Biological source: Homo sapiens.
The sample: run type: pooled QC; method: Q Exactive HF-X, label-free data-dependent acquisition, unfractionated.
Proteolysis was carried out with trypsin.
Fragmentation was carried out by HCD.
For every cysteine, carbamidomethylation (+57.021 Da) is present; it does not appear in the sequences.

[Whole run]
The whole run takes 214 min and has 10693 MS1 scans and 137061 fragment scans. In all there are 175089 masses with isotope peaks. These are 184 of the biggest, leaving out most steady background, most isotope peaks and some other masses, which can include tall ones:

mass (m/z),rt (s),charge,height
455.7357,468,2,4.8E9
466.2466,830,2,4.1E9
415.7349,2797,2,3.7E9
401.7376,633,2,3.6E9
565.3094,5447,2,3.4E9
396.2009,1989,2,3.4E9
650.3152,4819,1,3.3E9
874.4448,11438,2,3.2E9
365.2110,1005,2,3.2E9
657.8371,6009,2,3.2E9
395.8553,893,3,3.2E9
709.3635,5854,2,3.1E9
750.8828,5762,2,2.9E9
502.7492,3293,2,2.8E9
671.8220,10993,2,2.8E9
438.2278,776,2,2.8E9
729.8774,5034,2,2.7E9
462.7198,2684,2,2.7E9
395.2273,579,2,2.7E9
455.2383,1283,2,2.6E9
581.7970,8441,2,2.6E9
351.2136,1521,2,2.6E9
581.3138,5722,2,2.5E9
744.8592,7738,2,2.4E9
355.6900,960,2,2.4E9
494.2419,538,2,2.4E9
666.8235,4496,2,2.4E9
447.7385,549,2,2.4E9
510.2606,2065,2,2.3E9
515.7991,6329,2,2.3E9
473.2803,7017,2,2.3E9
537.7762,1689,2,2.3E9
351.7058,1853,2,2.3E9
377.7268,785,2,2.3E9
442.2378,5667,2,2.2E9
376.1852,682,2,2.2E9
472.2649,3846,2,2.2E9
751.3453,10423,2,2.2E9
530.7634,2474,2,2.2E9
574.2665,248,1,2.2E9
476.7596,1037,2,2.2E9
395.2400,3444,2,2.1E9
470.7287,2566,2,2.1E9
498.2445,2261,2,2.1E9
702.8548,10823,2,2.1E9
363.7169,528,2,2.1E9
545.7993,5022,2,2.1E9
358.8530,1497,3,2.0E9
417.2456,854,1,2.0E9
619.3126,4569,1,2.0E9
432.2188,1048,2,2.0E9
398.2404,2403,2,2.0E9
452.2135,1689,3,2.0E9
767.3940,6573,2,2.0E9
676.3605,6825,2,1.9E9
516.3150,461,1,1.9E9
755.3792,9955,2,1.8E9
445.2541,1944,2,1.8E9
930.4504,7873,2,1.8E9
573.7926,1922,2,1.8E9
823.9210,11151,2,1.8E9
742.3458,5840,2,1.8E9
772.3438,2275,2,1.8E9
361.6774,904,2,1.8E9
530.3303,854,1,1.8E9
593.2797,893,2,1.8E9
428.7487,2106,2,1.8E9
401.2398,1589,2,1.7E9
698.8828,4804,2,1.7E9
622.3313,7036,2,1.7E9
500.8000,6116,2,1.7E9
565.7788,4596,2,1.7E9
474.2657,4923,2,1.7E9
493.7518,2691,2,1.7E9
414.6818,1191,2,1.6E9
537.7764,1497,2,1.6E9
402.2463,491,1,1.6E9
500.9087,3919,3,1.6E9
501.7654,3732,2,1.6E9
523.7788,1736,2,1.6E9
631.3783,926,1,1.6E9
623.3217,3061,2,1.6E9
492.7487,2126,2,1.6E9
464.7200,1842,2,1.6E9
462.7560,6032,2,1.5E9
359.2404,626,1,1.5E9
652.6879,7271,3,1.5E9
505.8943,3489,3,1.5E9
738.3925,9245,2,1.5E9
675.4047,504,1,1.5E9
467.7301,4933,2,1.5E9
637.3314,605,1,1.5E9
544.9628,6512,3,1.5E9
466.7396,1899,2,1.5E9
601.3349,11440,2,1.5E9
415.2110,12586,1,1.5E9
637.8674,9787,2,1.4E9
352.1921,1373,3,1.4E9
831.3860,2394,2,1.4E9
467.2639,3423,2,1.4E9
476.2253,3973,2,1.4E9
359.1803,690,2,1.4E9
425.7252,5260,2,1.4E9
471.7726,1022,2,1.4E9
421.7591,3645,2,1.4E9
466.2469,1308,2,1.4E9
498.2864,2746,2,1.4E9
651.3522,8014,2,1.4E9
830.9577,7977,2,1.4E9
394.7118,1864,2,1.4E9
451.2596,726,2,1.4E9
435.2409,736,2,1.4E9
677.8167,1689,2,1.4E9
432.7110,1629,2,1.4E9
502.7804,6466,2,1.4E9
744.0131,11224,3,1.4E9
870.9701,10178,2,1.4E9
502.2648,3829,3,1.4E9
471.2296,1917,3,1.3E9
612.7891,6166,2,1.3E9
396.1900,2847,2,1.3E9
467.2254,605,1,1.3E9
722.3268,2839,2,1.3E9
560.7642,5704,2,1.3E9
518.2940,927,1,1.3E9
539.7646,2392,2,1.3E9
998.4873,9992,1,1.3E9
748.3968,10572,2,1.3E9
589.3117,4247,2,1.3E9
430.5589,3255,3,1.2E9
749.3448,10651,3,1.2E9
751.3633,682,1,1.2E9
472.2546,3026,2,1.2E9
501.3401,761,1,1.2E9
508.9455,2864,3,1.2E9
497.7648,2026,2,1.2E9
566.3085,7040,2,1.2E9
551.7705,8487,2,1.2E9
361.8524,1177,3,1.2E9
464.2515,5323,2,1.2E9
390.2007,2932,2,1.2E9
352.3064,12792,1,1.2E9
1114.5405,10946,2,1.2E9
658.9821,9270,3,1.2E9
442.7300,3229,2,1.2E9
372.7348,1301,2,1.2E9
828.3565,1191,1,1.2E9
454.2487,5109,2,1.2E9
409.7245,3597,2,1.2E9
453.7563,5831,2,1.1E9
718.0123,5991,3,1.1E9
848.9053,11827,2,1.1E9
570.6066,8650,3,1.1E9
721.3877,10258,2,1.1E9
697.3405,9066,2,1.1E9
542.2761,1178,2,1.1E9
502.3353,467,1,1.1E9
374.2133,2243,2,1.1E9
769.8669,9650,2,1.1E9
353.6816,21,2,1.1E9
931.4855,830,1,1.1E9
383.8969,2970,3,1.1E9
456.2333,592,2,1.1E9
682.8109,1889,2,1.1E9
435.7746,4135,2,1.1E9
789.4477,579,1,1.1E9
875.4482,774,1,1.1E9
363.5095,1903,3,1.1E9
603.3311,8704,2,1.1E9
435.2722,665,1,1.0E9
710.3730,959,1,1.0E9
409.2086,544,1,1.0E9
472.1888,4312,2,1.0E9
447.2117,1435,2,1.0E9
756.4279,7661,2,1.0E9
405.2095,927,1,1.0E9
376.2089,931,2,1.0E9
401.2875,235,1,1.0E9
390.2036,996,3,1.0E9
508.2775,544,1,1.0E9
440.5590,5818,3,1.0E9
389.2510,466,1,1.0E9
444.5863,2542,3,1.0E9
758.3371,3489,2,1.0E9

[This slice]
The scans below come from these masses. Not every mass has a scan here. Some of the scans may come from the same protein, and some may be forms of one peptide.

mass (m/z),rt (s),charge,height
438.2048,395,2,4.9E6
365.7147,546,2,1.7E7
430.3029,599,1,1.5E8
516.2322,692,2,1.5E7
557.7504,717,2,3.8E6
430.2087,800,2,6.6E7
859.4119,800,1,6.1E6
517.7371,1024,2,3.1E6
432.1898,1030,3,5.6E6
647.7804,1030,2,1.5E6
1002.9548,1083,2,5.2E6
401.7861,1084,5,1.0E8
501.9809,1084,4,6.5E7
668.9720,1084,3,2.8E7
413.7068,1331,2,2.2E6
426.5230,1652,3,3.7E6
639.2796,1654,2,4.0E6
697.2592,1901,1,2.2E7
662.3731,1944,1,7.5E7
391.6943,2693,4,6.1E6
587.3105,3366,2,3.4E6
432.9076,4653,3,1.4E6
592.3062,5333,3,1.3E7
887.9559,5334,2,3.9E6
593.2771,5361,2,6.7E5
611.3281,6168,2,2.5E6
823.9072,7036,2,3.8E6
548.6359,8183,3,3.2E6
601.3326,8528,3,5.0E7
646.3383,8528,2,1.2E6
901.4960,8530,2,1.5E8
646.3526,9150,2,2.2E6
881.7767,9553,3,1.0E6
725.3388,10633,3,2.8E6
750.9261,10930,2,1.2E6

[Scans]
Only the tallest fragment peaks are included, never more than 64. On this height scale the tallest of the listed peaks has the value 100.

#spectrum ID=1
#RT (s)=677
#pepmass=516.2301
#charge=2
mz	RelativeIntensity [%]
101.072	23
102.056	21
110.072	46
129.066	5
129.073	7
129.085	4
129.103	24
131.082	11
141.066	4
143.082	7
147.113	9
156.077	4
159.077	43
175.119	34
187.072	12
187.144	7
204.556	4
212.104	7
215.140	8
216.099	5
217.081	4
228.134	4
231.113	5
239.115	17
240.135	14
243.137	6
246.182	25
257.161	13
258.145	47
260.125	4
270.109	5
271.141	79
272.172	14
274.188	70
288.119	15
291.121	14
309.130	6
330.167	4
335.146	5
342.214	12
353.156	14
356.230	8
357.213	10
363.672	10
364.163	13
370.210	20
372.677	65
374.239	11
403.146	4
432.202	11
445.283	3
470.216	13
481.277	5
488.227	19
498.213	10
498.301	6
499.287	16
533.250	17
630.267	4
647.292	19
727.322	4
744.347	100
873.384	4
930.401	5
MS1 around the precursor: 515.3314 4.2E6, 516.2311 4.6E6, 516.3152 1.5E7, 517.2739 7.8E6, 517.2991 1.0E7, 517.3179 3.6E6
Ranking:
#1 TGEPNTCPR - 90%
Peak identities: 744.347 [y6] | 372.677 [y6++] | 159.077 [b2] | 175.119 [y1] | 102.056 [imm E] | 647.292 [y5] | 533.250 [y4] | 288.119 [b3] | 272.172 [y2] | 364.163 [y6-NH3++] | 432.202 [y3] | 131.082 [a2] | 363.672 [y6-H2O++] | 930.401 [y8] | 270.109 [b3-H2O] | 727.322 [y6-NH3] | 630.267 [y5-NH3] | 260.125 [a3] | 873.384 [y7] | 141.066 [b2-H2O]

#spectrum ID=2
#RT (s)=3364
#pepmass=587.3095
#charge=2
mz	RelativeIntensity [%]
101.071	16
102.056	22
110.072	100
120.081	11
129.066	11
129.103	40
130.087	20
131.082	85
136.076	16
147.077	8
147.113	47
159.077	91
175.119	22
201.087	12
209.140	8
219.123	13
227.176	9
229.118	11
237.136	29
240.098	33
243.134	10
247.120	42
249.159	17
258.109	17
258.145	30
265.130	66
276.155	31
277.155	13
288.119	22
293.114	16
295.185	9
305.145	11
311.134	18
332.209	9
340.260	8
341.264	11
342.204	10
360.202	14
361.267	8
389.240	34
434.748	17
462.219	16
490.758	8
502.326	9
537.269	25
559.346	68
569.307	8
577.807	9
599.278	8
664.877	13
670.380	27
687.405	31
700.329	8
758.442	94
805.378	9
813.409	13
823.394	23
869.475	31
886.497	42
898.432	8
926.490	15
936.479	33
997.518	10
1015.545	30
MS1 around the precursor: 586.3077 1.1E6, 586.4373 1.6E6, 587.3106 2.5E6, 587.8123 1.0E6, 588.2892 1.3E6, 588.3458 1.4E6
Ranking:
#1 SAEQAQGLLEK - 99%
Peak identities: 758.442 [y7] | 159.077 [b2] | 131.082 [a2] | 559.346 [y5] | 147.113 [y1] | 886.497 [y8] | 129.103 [y1-H2O] | 389.240 [y3] | 240.098 [internal EQ-H2O] | 869.475 [y8-NH3] | 276.155 [y2] | 687.405 [y6] | 1015.545 [y9] | 258.145 [y2-H2O] | 670.380 [y6-NH3] | 102.056 [imm E] | 288.119 [b3] | 130.087 [y1-NH3] | 258.109 [internal EQ] | 434.748 [y8-H2O++] | 101.071 [imm Q] | 201.087 [internal AE] | 243.134 [internal LE] | 502.326 [y4] | 227.176 [internal LL]

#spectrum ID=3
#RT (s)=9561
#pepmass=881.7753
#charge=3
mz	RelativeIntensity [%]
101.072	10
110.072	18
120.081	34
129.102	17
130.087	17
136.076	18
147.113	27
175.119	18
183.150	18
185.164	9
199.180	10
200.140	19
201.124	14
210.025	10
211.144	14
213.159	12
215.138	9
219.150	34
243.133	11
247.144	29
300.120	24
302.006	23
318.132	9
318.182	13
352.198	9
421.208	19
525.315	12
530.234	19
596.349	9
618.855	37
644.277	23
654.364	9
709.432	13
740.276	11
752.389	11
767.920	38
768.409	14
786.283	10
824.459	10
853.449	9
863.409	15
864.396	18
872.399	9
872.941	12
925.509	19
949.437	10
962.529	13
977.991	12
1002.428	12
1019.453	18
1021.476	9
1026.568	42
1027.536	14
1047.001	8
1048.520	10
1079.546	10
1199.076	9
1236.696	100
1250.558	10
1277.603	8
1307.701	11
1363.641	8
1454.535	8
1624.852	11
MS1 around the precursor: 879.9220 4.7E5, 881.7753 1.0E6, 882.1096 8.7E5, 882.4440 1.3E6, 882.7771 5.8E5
Ranking:
#1 VFAENQCGLSETAPITTDLAHIQK - 99%
Peak identities: 1236.696 [y11] | 1026.568 [y9] | 618.855 [y11++] | 120.081 [imm F] | 219.150 [a2] | 247.144 [b2] | 147.113 [y1] | 925.509 [y8] | 110.072 [imm H] | 183.150 [internal PI-CO] | 1019.453 [b9] | 129.102 [y1-H2O] | 130.087 [y1-NH3] | 211.144 [internal PI] | 201.124 [internal LS] | 318.182 [b3] | 709.432 [y6] | 1002.428 [b9-NH3] | 977.991 [y18++] | 525.315 [y4] | 1624.852 [y15] | 101.072 [imm Q] | 824.459 [y7] | 654.364 [y12++] | 1199.076 [y22++] | 215.138 [internal IT] | 596.349 [y5]

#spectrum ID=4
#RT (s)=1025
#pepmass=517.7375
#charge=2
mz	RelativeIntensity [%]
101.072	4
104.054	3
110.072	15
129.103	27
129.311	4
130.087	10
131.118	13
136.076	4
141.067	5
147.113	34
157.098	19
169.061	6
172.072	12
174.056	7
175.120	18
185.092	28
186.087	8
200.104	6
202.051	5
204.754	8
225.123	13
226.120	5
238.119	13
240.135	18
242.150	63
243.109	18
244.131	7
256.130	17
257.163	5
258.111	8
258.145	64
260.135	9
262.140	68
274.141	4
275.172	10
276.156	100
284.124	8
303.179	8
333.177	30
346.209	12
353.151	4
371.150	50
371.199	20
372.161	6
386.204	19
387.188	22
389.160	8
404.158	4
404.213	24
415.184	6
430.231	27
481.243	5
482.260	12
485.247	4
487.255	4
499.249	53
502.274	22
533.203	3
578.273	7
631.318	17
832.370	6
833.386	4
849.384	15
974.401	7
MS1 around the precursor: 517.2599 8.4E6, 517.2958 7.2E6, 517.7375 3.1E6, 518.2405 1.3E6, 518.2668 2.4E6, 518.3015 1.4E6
Ranking:
#1 ANW[+31.9898]EAQQR - 40%
Peak identities: 502.274 [y4] | 175.120 [y1] | 631.318 [y5] | 849.384 [y6] | 186.087 [b2] | 303.179 [y2] | 832.370 [y6-NH3] | 169.061 [b2-NH3] | 101.072 [imm Q] | 404.158 [b3] | 485.247 [y4-NH3] | 533.203 [b4]

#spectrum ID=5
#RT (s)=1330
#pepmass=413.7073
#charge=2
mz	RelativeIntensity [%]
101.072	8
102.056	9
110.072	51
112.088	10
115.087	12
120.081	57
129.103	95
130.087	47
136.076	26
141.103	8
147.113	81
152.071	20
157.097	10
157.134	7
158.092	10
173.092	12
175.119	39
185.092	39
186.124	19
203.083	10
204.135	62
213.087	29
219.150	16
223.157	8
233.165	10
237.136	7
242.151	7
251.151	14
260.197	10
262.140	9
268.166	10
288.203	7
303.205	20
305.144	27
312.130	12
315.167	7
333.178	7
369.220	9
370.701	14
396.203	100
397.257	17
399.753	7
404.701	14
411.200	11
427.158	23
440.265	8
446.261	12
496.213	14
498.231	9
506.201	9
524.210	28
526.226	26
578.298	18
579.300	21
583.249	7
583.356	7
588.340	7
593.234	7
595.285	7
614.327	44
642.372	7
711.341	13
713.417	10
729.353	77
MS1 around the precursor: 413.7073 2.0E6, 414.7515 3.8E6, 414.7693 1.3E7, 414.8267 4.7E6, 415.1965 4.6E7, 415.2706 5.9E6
Ranking:
#1 PDSSHVGK - 99%
Peak identities: 129.103 [y1-H2O] | 147.113 [y1] | 729.353 [y7] | 204.135 [y2] | 110.072 [imm H] | 130.087 [y1-NH3] | 614.327 [y6] | 185.092 [a2] | 213.087 [b2] | 524.210 [b5] | 427.158 [internal DSSH] | 303.205 [y3] | 186.124 [y2-H2O] | 496.213 [a5] | 404.701 [prec-H2O++] | 711.341 [y7-H2O] | 312.130 [internal SSH] | 411.200 [internal SSHV] | 506.201 [b5-H2O] | 440.265 [y4]

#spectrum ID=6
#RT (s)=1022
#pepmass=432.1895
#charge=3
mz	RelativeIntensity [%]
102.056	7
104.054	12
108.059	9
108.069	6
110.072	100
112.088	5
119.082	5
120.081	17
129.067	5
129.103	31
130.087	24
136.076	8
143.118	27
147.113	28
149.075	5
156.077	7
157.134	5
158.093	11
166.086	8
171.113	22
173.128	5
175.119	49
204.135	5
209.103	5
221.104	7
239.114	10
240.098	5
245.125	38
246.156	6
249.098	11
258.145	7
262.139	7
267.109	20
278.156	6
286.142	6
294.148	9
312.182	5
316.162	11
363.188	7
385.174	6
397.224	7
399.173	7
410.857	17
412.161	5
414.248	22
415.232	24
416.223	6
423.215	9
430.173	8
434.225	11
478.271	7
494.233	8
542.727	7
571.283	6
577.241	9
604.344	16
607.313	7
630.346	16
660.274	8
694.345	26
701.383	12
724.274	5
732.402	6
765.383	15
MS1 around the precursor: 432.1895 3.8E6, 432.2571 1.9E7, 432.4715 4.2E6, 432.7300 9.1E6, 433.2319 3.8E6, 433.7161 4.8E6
Ranking:
#1 HEYFM[+15.9949]HATDK - 99%
Peak identities: 110.072 [imm H] | 129.103 [y1-H2O] | 147.113 [y1] | 130.087 [y1-NH3] | 267.109 [b2] | 410.857 [prec-CH4SO+++] | 120.081 [imm F] | 104.054 [imm M] | 249.098 [b2-H2O] | 434.225 [y4] | 239.114 [a2] | 577.241 [b4] | 430.173 [b3] | 660.274 [b5-CH4SO] | 136.076 [imm Y] | 102.056 [imm E] | 262.139 [y2] | 363.188 [y3] | 571.283 [y5] | 286.142 [y5++] | 724.274 [b5] | 412.161 [b3-H2O] | 209.103 [y4-NH3++]

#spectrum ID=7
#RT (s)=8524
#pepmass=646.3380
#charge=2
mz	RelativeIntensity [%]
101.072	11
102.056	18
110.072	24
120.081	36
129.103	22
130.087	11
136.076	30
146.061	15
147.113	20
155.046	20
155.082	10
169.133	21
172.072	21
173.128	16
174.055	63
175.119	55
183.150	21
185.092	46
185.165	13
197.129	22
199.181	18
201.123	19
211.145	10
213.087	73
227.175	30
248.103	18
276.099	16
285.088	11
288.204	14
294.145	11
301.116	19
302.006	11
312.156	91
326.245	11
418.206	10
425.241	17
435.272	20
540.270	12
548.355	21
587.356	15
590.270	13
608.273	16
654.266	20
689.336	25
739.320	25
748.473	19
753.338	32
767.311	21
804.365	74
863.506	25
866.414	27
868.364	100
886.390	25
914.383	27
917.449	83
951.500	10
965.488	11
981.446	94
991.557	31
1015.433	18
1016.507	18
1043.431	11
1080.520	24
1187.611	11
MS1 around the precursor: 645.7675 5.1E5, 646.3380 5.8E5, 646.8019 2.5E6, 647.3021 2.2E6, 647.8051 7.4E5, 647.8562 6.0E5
Ranking:
#1 NGEQDSILFIR - 99%
Peak identities: 175.119 [y1] | 120.081 [imm F] | 991.557 [y8] | 863.506 [y7] | 172.072 [b2] | 548.355 [y4] | 155.046 [b2-NH3] | 435.272 [y3] | 748.473 [y6] | 301.116 [b3] | 102.056 [imm E] | 288.204 [y2] | 101.072 [imm Q]

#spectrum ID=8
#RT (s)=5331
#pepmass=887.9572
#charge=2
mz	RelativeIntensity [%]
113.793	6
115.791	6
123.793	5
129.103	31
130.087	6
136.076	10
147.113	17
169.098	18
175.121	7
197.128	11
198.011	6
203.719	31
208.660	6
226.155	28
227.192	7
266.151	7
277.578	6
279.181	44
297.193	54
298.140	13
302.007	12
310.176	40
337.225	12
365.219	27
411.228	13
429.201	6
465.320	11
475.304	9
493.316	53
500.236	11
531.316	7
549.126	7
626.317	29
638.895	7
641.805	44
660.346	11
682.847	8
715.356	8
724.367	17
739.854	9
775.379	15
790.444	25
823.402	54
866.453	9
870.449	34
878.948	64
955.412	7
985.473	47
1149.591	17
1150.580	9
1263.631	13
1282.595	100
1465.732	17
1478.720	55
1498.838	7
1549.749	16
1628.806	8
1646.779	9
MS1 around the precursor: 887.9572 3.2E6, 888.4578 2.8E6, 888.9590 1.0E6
Ranking:
#1 KPAPVPAEPFDNTTYK - 99%
Peak identities: 1282.595 [y11] | 878.948 [prec-H2O++] | 1478.720 [y13] | 297.193 [b3] | 493.316 [b5] | 985.473 [y8] | 641.805 [y11++] | 279.181 [b3-H2O] | 310.176 [y2] | 129.103 [y1-H2O] | 626.317 [y5] | 226.155 [b2] | 365.219 [internal PAPV] | 790.444 [b8] | 169.098 [internal PA] | 147.113 [y1] | 1149.591 [b11] | 1465.732 [b14] | 724.367 [b14-H2O++] | 1549.749 [y14] | 775.379 [y14++] | 1263.631 [b12] | 298.140 [internal PAE] | 411.228 [y3] | 465.320 [a5] | 197.128 [internal PV] | 136.076 [imm Y] | 739.854 [y13++] | 1646.779 [y15] | 475.304 [b5-H2O] | 1628.806 [b15] | 682.847 [b13++] | 266.151 [internal PAP] | 130.087 [y1-NH3]

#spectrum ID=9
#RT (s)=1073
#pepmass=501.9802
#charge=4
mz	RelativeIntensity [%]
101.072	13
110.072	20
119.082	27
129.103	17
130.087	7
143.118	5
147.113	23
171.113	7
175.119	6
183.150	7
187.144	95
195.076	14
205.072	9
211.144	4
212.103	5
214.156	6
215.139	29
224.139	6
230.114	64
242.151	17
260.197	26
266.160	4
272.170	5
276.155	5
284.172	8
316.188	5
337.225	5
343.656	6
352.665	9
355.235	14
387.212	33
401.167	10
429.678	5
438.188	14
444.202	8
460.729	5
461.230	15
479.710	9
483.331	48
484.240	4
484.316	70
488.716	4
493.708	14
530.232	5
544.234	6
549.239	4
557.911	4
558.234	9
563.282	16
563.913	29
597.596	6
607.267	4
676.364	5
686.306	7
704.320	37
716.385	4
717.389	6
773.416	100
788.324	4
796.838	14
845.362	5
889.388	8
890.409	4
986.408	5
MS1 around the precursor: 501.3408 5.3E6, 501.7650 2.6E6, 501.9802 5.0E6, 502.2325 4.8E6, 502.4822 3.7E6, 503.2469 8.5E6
Ranking:
#1 TLTPGGHAEHDGQPYCHK - 99%
Peak identities: 187.144 [a2] | 704.320 [y5] | 215.139 [b2] | 563.913 [y15+++] | 147.113 [y1] | 110.072 [imm H] | 129.103 [y1-H2O] | 796.838 [y14++] | 493.708 [y8-H2O++] | 101.072 [imm Q] | 352.665 [y5++] | 284.172 [y2] | 444.202 [y3] | 130.087 [y1-NH3] | 597.596 [y16+++] | 212.103 [internal PGG] | 316.188 [b3] | 986.408 [y8-H2O] | 845.362 [y15++] | 549.239 [internal PGGHAE] | 607.267 [y4] | 788.324 [y14-NH3++] | 266.160 [y2-H2O]

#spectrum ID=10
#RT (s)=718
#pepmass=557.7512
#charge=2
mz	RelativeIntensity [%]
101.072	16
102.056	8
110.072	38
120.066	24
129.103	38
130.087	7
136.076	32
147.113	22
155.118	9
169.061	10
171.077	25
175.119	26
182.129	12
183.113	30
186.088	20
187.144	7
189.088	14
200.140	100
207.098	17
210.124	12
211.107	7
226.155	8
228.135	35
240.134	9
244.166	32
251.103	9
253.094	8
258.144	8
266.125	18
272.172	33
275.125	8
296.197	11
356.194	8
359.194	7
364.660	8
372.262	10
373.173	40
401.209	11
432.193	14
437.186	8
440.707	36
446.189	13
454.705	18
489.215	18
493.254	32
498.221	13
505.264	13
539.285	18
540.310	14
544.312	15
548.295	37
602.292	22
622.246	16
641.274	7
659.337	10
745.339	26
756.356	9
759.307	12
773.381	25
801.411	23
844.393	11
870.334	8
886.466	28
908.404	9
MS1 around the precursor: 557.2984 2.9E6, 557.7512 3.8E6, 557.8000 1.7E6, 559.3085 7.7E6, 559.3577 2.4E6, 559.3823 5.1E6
Ranking:
#1 NLQHHDYST - 99%
Peak identities: 200.140 [a2] | 373.173 [b6++] | 110.072 [imm H] | 228.135 [b2] | 493.254 [b4] | 136.076 [imm Y] | 745.339 [b6] | 120.066 [y1] | 454.705 [b7++] | 266.125 [internal QH] | 489.215 [b8-H2O++] | 207.098 [y2] | 101.072 [imm Q] | 622.246 [y5] | 189.088 [y2-H2O] | 498.221 [b8++] | 446.189 [b7-NH3++] | 210.124 [b2-H2O] | 759.307 [y6] | 251.103 [internal YS] | 908.404 [b7] | 364.660 [b6-NH3++] | 870.334 [y7-NH3] | 356.194 [b3] | 102.056 [y1-H2O] | 253.094 [internal HD] | 275.125 [internal HH] | 211.107 [b2-NH3]

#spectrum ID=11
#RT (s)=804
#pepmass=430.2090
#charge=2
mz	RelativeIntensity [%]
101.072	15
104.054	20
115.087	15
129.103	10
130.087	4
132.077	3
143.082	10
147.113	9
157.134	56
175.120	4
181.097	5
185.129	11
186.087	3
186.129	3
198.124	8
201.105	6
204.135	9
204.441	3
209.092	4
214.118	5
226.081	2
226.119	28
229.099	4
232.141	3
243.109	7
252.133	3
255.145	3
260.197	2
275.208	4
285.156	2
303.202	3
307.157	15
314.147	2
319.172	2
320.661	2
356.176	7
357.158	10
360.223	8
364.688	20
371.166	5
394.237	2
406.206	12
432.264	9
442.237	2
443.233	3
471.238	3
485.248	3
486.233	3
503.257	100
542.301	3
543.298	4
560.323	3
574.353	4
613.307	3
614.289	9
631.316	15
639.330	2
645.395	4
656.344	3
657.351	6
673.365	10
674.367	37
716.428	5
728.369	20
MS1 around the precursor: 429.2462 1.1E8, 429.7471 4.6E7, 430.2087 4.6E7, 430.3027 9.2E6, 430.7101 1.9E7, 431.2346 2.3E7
Ranking:
#1 MPQPSSGR - 99%
Peak identities: 503.257 [y5] | 226.119 [internal PQ] | 104.054 [imm M] | 728.369 [y7] | 364.688 [y7++] | 631.316 [y6] | 307.157 [y6-H2O++] | 101.072 [imm Q] | 406.206 [y4] | 357.158 [b3] | 614.289 [y6-NH3] | 198.124 [internal PQ-CO] | 356.176 [y7-NH3++] | 201.105 [a2] | 229.099 [b2] | 175.120 [y1] | 613.307 [y6-H2O] | 485.248 [y5-H2O] | 486.233 [y5-NH3] | 232.141 [y2] | 252.133 [y5++] | 319.172 [y3]

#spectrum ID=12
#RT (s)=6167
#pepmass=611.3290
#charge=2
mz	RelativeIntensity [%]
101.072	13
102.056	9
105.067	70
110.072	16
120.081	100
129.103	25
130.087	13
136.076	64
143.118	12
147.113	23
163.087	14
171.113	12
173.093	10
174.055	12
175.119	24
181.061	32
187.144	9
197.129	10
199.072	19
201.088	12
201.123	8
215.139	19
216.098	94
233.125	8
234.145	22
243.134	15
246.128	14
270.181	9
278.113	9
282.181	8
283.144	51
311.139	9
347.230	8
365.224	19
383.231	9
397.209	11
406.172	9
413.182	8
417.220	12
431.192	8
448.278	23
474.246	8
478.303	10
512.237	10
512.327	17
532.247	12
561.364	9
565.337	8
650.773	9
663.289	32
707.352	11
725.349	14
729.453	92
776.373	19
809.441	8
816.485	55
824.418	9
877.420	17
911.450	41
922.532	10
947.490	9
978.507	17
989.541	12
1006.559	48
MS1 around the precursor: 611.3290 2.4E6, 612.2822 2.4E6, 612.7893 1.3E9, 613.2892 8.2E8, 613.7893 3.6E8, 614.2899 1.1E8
Ranking:
#1 SQW[+3.9949]SPALTISK - 90%
Peak identities: 216.098 [b2] | 729.453 [y7] | 816.485 [y8] | 1006.559 [y9] | 129.103 [y1-H2O] | 147.113 [y1] | 448.278 [y4] | 234.145 [y2] | 199.072 [b2-NH3] | 101.072 [imm Q] | 130.087 [y1-NH3] | 989.541 [y9-NH3] | 561.364 [y5] | 406.172 [b3] | 383.231 [internal PALT] | 282.181 [internal PAL] | 347.230 [y3]

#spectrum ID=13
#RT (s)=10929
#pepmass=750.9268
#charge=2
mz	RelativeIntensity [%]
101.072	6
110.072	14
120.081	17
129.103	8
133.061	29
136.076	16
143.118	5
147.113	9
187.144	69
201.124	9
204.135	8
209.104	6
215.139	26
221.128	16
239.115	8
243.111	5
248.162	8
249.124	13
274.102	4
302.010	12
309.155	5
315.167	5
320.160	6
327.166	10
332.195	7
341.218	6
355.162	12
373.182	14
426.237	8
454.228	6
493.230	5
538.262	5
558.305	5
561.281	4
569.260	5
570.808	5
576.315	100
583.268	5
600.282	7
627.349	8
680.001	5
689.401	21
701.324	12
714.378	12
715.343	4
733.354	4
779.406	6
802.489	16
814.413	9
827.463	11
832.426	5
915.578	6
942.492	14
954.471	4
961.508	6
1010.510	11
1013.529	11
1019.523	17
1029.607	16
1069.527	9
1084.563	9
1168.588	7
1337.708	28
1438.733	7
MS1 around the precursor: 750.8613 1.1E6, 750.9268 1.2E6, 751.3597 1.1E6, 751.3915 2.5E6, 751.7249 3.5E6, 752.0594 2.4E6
Ranking:
#1 VGDTVNLLIPFQGK - 99%
Peak identities: 576.315 [y5] | 1337.708 [b13-NH3] | 689.401 [y6] | 120.081 [imm F] | 1029.607 [y9] | 802.489 [y7] | 355.162 [b4-H2O] | 147.113 [y1] | 204.135 [y2] | 129.103 [a2] | 332.195 [y3] | 101.072 [imm Q] | 341.218 [internal NLL] | 915.578 [y8] | 454.228 [b5-H2O] | 569.260 [b6-NH3] | 315.167 [y3-NH3] | 274.102 [internal GDT]

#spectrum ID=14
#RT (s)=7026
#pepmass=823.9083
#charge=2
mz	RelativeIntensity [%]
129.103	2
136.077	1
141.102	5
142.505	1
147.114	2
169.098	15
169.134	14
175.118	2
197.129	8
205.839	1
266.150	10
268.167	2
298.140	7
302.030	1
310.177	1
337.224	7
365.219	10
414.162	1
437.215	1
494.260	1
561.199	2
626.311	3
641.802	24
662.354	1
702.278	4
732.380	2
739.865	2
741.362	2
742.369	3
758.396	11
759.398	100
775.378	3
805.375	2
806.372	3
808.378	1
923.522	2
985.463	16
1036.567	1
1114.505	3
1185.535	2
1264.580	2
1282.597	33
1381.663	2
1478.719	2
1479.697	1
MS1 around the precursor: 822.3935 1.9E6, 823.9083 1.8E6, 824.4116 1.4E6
Against scan 8, this peptide measures about 128.10 Da lighter. Shared peaks include that scan's y2, y5, y8, y11, y11++, y13, y13++ and y14++. Shifted by that mass: that scan's b3 to 169.098 (b2 here), b5 to 365.219 (b4 here), b8 to 662.354 (b7 here).
Ranking:
#1 PAPVPAEPFDNTTYK - 99%
Peak identities: 759.398 [b8] | 1282.597 [y11] | 641.802 [y11++] | 985.463 [y8] | 169.098 [b2] | 169.134 [internal PV-CO] | 365.219 [b4] | 266.150 [b3] | 197.129 [internal PV] | 298.140 [internal PAE] | 337.224 [a4] | 141.102 [a2] | 626.311 [y5] | 1114.505 [y9] | 775.378 [y14++] | 739.865 [y13++] | 1185.535 [y10] | 1478.719 [y13] | 129.103 [y1-H2O] | 1264.580 [y11-H2O] | 147.114 [y1] | 1381.663 [y12] | 268.167 [internal APV] | 662.354 [b7] | 494.260 [y4-H2O] | 310.177 [y2] | 136.077 [imm Y]

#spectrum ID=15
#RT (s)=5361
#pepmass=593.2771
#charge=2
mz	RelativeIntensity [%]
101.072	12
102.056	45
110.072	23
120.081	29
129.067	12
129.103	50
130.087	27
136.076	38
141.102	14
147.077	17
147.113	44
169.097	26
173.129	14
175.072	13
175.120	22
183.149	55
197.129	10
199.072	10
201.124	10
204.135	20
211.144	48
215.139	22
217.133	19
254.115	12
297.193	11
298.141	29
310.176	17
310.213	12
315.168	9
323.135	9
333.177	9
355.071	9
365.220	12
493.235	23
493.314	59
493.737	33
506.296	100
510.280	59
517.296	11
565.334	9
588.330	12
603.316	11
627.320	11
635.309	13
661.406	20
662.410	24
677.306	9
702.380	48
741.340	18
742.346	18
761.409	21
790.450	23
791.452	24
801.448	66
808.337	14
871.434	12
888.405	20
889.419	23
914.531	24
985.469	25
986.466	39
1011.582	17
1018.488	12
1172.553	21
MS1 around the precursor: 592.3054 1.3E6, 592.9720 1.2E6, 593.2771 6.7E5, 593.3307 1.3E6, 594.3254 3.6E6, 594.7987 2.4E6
Compared with scan 14, this peptide measures about 461.26 Da lighter. The peaks in common include that scan's y1, y2 and y8. Moved by the same mass: that scan's b8 to 298.141 (b3 here).
Ranking:
#1 AEPFDNTTYK - 99%
Peak identities: 129.103 [y1-H2O] | 102.056 [imm E] | 147.113 [y1] | 136.076 [imm Y] | 298.141 [b3] | 120.081 [imm F] | 130.087 [y1-NH3] | 985.469 [y8] | 493.235 [y8++] | 888.405 [y7] | 741.340 [y6] | 310.176 [y2]

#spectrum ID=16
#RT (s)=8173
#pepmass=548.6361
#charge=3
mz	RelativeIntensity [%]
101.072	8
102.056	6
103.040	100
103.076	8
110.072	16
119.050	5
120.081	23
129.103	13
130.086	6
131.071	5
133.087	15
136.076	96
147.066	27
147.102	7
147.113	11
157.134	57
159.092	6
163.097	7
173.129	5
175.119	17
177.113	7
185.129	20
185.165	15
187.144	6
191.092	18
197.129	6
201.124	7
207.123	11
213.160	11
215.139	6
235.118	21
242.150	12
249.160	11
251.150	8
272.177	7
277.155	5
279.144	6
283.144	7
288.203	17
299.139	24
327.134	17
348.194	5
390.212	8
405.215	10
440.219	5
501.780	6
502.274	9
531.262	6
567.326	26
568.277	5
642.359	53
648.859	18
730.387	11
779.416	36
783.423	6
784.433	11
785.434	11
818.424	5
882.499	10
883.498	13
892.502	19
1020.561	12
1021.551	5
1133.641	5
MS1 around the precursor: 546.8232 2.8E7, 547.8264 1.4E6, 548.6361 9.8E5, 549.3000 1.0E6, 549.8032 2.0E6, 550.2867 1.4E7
Ranking:
#1 ALYYLQIHPQELR - 99%
Peak identities: 136.076 [imm Y] | 157.134 [a2] | 642.359 [y5] | 779.416 [y6] | 567.326 [y9++] | 299.139 [internal YY-CO] | 235.118 [internal HP] | 185.129 [b2] | 892.502 [y7] | 648.859 [y10++] | 327.134 [internal YY] | 175.119 [y1] | 288.203 [y2] | 110.072 [imm H] | 242.150 [internal LQ] | 1020.561 [y8] | 249.160 [internal LY-CO] | 730.387 [y11++] | 207.123 [internal HP-CO] | 405.215 [internal YLQ] | 502.274 [y8-NH3++] | 390.212 [y6++] | 251.150 [internal IH] | 101.072 [imm Q] | 501.780 [b8++] | 102.056 [imm E] | 440.219 [internal LYY] | 277.155 [internal LY] | 1133.641 [y9] | 568.277 [internal YYLQ] | 348.194 [b3]

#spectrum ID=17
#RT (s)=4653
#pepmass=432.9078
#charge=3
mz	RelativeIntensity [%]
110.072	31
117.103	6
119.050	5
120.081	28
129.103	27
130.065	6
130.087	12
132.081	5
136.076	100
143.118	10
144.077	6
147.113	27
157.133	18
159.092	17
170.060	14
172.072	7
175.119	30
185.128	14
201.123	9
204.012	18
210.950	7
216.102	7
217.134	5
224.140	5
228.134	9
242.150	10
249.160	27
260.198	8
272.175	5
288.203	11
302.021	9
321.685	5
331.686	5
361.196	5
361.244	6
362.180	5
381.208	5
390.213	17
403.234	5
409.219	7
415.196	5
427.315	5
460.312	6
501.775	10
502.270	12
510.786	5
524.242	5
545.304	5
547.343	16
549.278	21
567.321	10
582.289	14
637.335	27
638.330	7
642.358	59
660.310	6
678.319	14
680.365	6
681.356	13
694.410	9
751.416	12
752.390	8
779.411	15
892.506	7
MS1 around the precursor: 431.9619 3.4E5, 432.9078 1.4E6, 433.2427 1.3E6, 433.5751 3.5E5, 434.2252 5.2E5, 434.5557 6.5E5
Against scan 16, the neutral mass is about 347.18 Da lighter. Recurring here: that scan's y1, y2, y5, y6, y6++, y7 and y9++.
Ranking:
#1 YLQIHPQELR - 99%
Peak identities: 136.076 [imm Y] | 642.358 [y5] | 110.072 [imm H] | 175.119 [y1] | 249.160 [a2] | 637.335 [b5-H2O] | 390.213 [y6++] | 779.411 [y6] | 502.270 [y8-NH3++] | 288.203 [y2] | 567.321 [y9++] | 501.775 [y8-H2O++] | 242.150 [internal LQ] | 638.330 [b5-NH3] | 892.506 [y7] | 321.685 [y5++] | 381.208 [y6-H2O++] | 510.786 [y8++] | 545.304 [y4]

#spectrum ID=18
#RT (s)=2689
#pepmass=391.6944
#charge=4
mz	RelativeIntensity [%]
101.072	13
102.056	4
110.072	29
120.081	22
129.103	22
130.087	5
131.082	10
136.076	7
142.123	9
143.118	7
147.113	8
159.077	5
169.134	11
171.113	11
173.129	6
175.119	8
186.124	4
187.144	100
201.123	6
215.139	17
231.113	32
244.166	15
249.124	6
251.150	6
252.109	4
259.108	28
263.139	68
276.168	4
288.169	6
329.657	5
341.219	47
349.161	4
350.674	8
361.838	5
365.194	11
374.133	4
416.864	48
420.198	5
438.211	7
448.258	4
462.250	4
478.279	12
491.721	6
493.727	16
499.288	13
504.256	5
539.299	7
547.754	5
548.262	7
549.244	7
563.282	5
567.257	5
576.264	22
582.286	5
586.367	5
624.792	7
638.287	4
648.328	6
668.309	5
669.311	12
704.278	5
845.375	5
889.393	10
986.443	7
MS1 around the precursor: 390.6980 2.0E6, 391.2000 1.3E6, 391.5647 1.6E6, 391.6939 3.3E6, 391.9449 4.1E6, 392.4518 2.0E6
Ranking:
#1 TLTPGGHAEHDGKPF - 99%
Peak identities: 187.144 [a2] | 263.139 [y2] | 416.864 [y12+++] | 110.072 [imm H] | 120.081 [imm F] | 576.264 [y11++] | 215.139 [b2] | 350.674 [y6++] | 438.211 [internal HDGK] | 549.244 [internal PGGHAE] | 624.792 [y12++] | 420.198 [internal PGGHA] | 563.282 [y5] | 547.754 [y10++] | 567.257 [y11-H2O++] | 102.056 [imm E] | 186.124 [internal GK] | 448.258 [y4] | 349.161 [internal PGGH] | 252.109 [internal GGH]

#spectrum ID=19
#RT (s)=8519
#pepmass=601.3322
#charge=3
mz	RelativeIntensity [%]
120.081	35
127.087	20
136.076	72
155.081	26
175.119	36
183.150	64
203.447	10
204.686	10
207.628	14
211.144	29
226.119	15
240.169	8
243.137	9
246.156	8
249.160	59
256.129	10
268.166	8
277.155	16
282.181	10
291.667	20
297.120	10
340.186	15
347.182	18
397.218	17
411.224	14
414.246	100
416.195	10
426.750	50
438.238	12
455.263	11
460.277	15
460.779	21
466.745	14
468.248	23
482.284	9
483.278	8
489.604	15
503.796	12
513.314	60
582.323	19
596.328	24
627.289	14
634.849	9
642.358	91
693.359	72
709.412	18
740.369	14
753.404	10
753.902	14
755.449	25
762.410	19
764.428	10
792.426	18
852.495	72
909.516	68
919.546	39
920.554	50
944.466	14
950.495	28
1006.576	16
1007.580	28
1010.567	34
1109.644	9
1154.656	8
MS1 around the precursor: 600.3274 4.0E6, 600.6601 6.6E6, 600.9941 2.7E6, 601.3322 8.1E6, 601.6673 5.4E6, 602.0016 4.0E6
Ranking:
#1 PLAEGPQVTGPIEVPAAR - 99%
Peak identities: 414.246 [y4] | 642.358 [y6] | 693.359 [b7] | 852.495 [y8] | 909.516 [y9] | 183.150 [a2] | 513.314 [y5] | 426.750 [y8++] | 175.119 [y1] | 1010.567 [y10] | 211.144 [b2] | 950.495 [b10] | 155.081 [internal GP] | 755.449 [y7] | 468.248 [b5] | 127.087 [internal GP-CO] | 792.426 [b8] | 397.218 [y4-NH3] | 226.119 [internal PQ] | 340.186 [internal PIE] | 207.628 [y4++] | 411.224 [b4] | 455.263 [y9++] | 256.129 [internal TGP] | 764.428 [a8] | 282.181 [b3] | 1109.644 [y11] | 268.166 [internal GPI] | 246.156 [y2]

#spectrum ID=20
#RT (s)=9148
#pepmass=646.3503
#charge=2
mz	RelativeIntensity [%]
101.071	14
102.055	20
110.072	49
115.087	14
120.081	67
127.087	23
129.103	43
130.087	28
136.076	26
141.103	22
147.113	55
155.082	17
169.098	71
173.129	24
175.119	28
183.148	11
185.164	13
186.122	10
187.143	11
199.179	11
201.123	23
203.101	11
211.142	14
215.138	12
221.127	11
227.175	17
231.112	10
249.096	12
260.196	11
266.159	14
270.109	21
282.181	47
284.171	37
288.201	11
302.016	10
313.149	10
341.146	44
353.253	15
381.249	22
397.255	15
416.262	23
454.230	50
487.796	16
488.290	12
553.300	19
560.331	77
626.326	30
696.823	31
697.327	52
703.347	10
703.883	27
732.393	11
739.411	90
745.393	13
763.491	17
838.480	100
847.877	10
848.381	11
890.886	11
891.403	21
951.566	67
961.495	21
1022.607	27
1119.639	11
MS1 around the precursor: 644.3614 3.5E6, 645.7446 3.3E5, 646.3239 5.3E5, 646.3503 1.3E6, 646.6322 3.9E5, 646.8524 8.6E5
Ranking:
#1 GDPALVLNDIHK - 90%
Peak identities: 838.480 [y7] | 739.411 [y6] | 560.331 [y10++] | 169.098 [internal PA] | 951.566 [y8] | 147.113 [y1] | 454.230 [b5] | 110.072 [imm H] | 282.181 [internal PAL] | 341.146 [b4] | 129.103 [y1-H2O] | 284.171 [y2] | 626.326 [y5] | 130.087 [y1-NH3] | 1022.607 [y9] | 141.103 [internal PA-CO] | 381.249 [internal PALV] | 270.109 [b3] | 553.300 [b6] | 397.255 [y3] | 266.159 [y2-H2O] | 313.149 [a4]

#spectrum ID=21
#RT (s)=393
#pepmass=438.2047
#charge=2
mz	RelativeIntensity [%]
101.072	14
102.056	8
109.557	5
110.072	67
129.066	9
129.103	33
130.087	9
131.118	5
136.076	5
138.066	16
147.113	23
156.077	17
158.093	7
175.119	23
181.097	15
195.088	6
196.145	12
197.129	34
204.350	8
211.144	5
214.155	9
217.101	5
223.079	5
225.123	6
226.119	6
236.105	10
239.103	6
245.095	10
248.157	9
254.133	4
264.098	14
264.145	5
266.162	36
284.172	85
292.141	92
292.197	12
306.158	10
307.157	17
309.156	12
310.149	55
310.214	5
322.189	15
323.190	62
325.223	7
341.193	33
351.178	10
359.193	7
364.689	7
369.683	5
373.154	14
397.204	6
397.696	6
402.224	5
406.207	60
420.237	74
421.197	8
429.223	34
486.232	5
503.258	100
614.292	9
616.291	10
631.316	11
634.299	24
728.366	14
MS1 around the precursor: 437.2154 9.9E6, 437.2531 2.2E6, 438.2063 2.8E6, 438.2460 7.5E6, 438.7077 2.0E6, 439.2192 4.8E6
Compared with scan 11, this peptide measures about 15.99 Da heavier. Recurring here: scan 11's y1, y4, y5, y6, y7 and y7++. Moved by the same mass: that scan's b2 to 245.095, b3 to 373.154.
Ranking:
#1 M[+15.9949]PQPSSGR - 99%
Peak identities: 503.258 [y5] | 406.207 [y4] | 175.119 [y1] | 307.157 [y6-H2O++] | 181.097 [b2-CH4SO] | 373.154 [b3] | 728.366 [y7] | 101.072 [imm Q] | 309.156 [b3-CH4SO] | 631.316 [y6] | 245.095 [b2] | 614.292 [y6-NH3] | 364.689 [y7++] | 158.093 [y1-NH3] | 486.232 [y5-NH3] | 217.101 [a2]

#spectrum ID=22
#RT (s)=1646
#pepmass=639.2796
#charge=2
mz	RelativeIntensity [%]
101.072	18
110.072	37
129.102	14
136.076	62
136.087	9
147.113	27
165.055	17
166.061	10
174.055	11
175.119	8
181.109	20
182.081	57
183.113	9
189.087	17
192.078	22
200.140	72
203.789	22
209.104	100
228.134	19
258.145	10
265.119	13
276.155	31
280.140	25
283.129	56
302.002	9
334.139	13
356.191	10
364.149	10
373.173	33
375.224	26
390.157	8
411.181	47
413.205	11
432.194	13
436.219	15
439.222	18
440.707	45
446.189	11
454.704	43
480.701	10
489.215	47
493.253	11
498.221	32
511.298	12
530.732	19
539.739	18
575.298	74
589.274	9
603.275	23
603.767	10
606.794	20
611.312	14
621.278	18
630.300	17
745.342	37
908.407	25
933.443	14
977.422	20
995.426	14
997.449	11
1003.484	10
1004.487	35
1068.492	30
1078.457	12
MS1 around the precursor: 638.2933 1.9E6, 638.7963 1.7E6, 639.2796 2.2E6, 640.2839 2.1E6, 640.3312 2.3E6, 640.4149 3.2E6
Relative to scan 10, this peptide measures about 163.06 Da heavier. Shared peaks include that scan's b2, b3, b4, b6, b6++, b7, b7++ and b8++. Shifted by that mass: scan 10's y1 to 283.129 (y2 here).
Ranking:
#1 NLQHHDYSTY - 99%
Peak identities: 200.140 [a2] | 136.076 [imm Y] | 182.081 [y1] | 283.129 [y2] | 489.215 [b8-H2O++] | 454.704 [b7++] | 745.342 [b6] | 110.072 [imm H] | 373.173 [b6++] | 498.221 [b8++] | 908.407 [b7] | 977.422 [b8-H2O] | 228.134 [b2] | 101.072 [imm Q] | 539.739 [b9-H2O++] | 189.087 [internal ST] | 995.426 [b8] | 265.119 [y2-H2O] | 446.189 [b7-NH3++] | 493.253 [b4] | 356.191 [b3]

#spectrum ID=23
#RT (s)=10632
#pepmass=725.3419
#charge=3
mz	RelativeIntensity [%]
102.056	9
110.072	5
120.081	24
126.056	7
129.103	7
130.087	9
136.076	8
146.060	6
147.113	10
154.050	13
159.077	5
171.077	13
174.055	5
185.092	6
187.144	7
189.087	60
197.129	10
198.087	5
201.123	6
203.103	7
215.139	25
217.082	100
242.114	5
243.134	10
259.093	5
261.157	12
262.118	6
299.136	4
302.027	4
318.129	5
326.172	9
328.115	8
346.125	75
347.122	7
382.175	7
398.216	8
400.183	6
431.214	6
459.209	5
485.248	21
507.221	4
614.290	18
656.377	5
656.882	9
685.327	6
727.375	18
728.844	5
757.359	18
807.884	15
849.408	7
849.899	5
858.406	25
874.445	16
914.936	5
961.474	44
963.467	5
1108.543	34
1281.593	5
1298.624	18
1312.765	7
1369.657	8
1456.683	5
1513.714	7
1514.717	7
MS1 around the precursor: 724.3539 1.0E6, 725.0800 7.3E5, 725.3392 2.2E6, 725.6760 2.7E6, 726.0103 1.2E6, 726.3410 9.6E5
Ranking:
#1 SEEITTGSAW[+3.9949]FSFLESHNK - 90%
Peak identities: 217.082 [b2] | 346.125 [b3] | 189.087 [a2] | 961.474 [y8] | 1108.543 [y9] | 858.406 [y15++] | 215.139 [internal IT] | 120.081 [imm F] | 485.248 [y4] | 727.375 [y6] | 614.290 [y5] | 757.359 [y13++] | 1298.624 [y10] | 874.445 [y7] | 807.884 [y14++] | 261.157 [y2] | 197.129 [internal IT-H2O] | 147.113 [y1] | 243.134 [internal EI] | 130.087 [y1-NH3] | 102.056 [imm E] | 1369.657 [y11] | 328.115 [b3-H2O] | 398.216 [y3] | 129.103 [y1-H2O] | 203.103 [internal TT] | 187.144 [internal IT-CO] | 1514.717 [y13 isotope] | 1513.714 [y13] | 849.408 [y15-H2O++] | 382.175 [internal FSF] | 185.092 [internal TT-H2O] | 431.214 [a4] | 685.327 [y11++] | 262.118 [internal AW[+3.9949]] | 459.209 [b4] | 110.072 [imm H] | 159.077 [internal TG] | 259.093 [internal EE] | 318.129 [a3] | 849.899 [y15-NH3++] | 1456.683 [y12] | 728.844 [y12++] | 1281.593 [y10-NH3] | 299.136 [y5-NH3++]

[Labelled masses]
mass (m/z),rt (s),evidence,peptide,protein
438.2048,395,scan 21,M[+15.9949]PQPSSGR,NDUFV3
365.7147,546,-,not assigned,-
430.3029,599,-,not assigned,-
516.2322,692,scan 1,TGEPNTCPR,CRIP2
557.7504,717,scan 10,NLQHHDYST,NDUFV3
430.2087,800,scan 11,MPQPSSGR,NDUFV3
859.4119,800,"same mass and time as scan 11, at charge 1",MPQPSSGR,NDUFV3
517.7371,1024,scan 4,ANW[+31.9898]EAQQR (only a guess),"SEPTIN7, if the peptide is right"
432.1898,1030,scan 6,HEYFM[+15.9949]HATDK,DAG1
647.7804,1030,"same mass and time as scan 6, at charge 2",HEYFM[+15.9949]HATDK,DAG1
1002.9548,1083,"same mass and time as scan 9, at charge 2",TLTPGGHAEHDGQPYCHK,CRIP2
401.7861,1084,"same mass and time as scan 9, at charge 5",TLTPGGHAEHDGQPYCHK,CRIP2
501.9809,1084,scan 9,TLTPGGHAEHDGQPYCHK,CRIP2
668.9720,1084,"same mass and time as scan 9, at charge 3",TLTPGGHAEHDGQPYCHK,CRIP2
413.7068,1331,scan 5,PDSSHVGK,DAG1
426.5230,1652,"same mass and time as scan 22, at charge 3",NLQHHDYSTY,NDUFV3
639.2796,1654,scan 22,NLQHHDYSTY,NDUFV3
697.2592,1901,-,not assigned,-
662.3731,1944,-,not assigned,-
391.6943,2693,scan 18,TLTPGGHAEHDGKPF,CRIP2
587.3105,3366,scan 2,SAEQAQGLLEK,GSTK1
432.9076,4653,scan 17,YLQIHPQELR,DDB1
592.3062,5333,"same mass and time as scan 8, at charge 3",KPAPVPAEPFDNTTYK,NDUFV3
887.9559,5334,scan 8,KPAPVPAEPFDNTTYK,NDUFV3
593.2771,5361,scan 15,AEPFDNTTYK,NDUFV3
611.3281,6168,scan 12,SQW[+3.9949]SPALTISK,UBE2D3 (or a close relative)
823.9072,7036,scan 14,PAPVPAEPFDNTTYK,NDUFV3
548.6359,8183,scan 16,ALYYLQIHPQELR,DDB1
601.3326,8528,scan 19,PLAEGPQVTGPIEVPAAR,CRIP2
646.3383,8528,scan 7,NGEQDSILFIR,MYBPHL
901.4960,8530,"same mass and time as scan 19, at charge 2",PLAEGPQVTGPIEVPAAR,CRIP2
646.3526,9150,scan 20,GDPALVLNDIHK,DAG1
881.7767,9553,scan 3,VFAENQCGLSETAPITTDLAHIQK,MYBPHL
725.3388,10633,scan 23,SEEITTGSAW[+3.9949]FSFLESHNK,PEA15
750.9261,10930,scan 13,VGDTVNLLIPFQGK,MYBPHL

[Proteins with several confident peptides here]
- Scans 1, 9, 18 and 19: 4 peptides of Cysteine-rich protein 2 (CRIP2, P52943). These scans cover residues 38-52, 80-97, 120-128 and 159-176 of its 208 residues.
- Scans 3, 7 and 13: 3 peptides of Myosin-binding protein H-like (MYBPHL, A2RUH7). These scans cover residues 67-80, 103-113 and 219-242 of its 354 residues.
- Scans 5, 6 and 20: 3 peptides of Dystroglycan 1 (DAG1, Q14118). These scans cover residues 565-582 and 614-625 of its 895 residues.
- Scans 8, 10, 11, 14, 15, 21 and 22: 6 peptides of NADH dehydrogenase [ubiquinone] flavoprotein 3, mitochondrial (NDUFV3, P56181). These scans cover residues 57-82 and 96-103 of its 108 residues.
- Scans 16 and 17: 2 peptides of DNA damage-binding protein 1 (DDB1, Q16531). These scans cover residues 515-527 of its 1140 residues.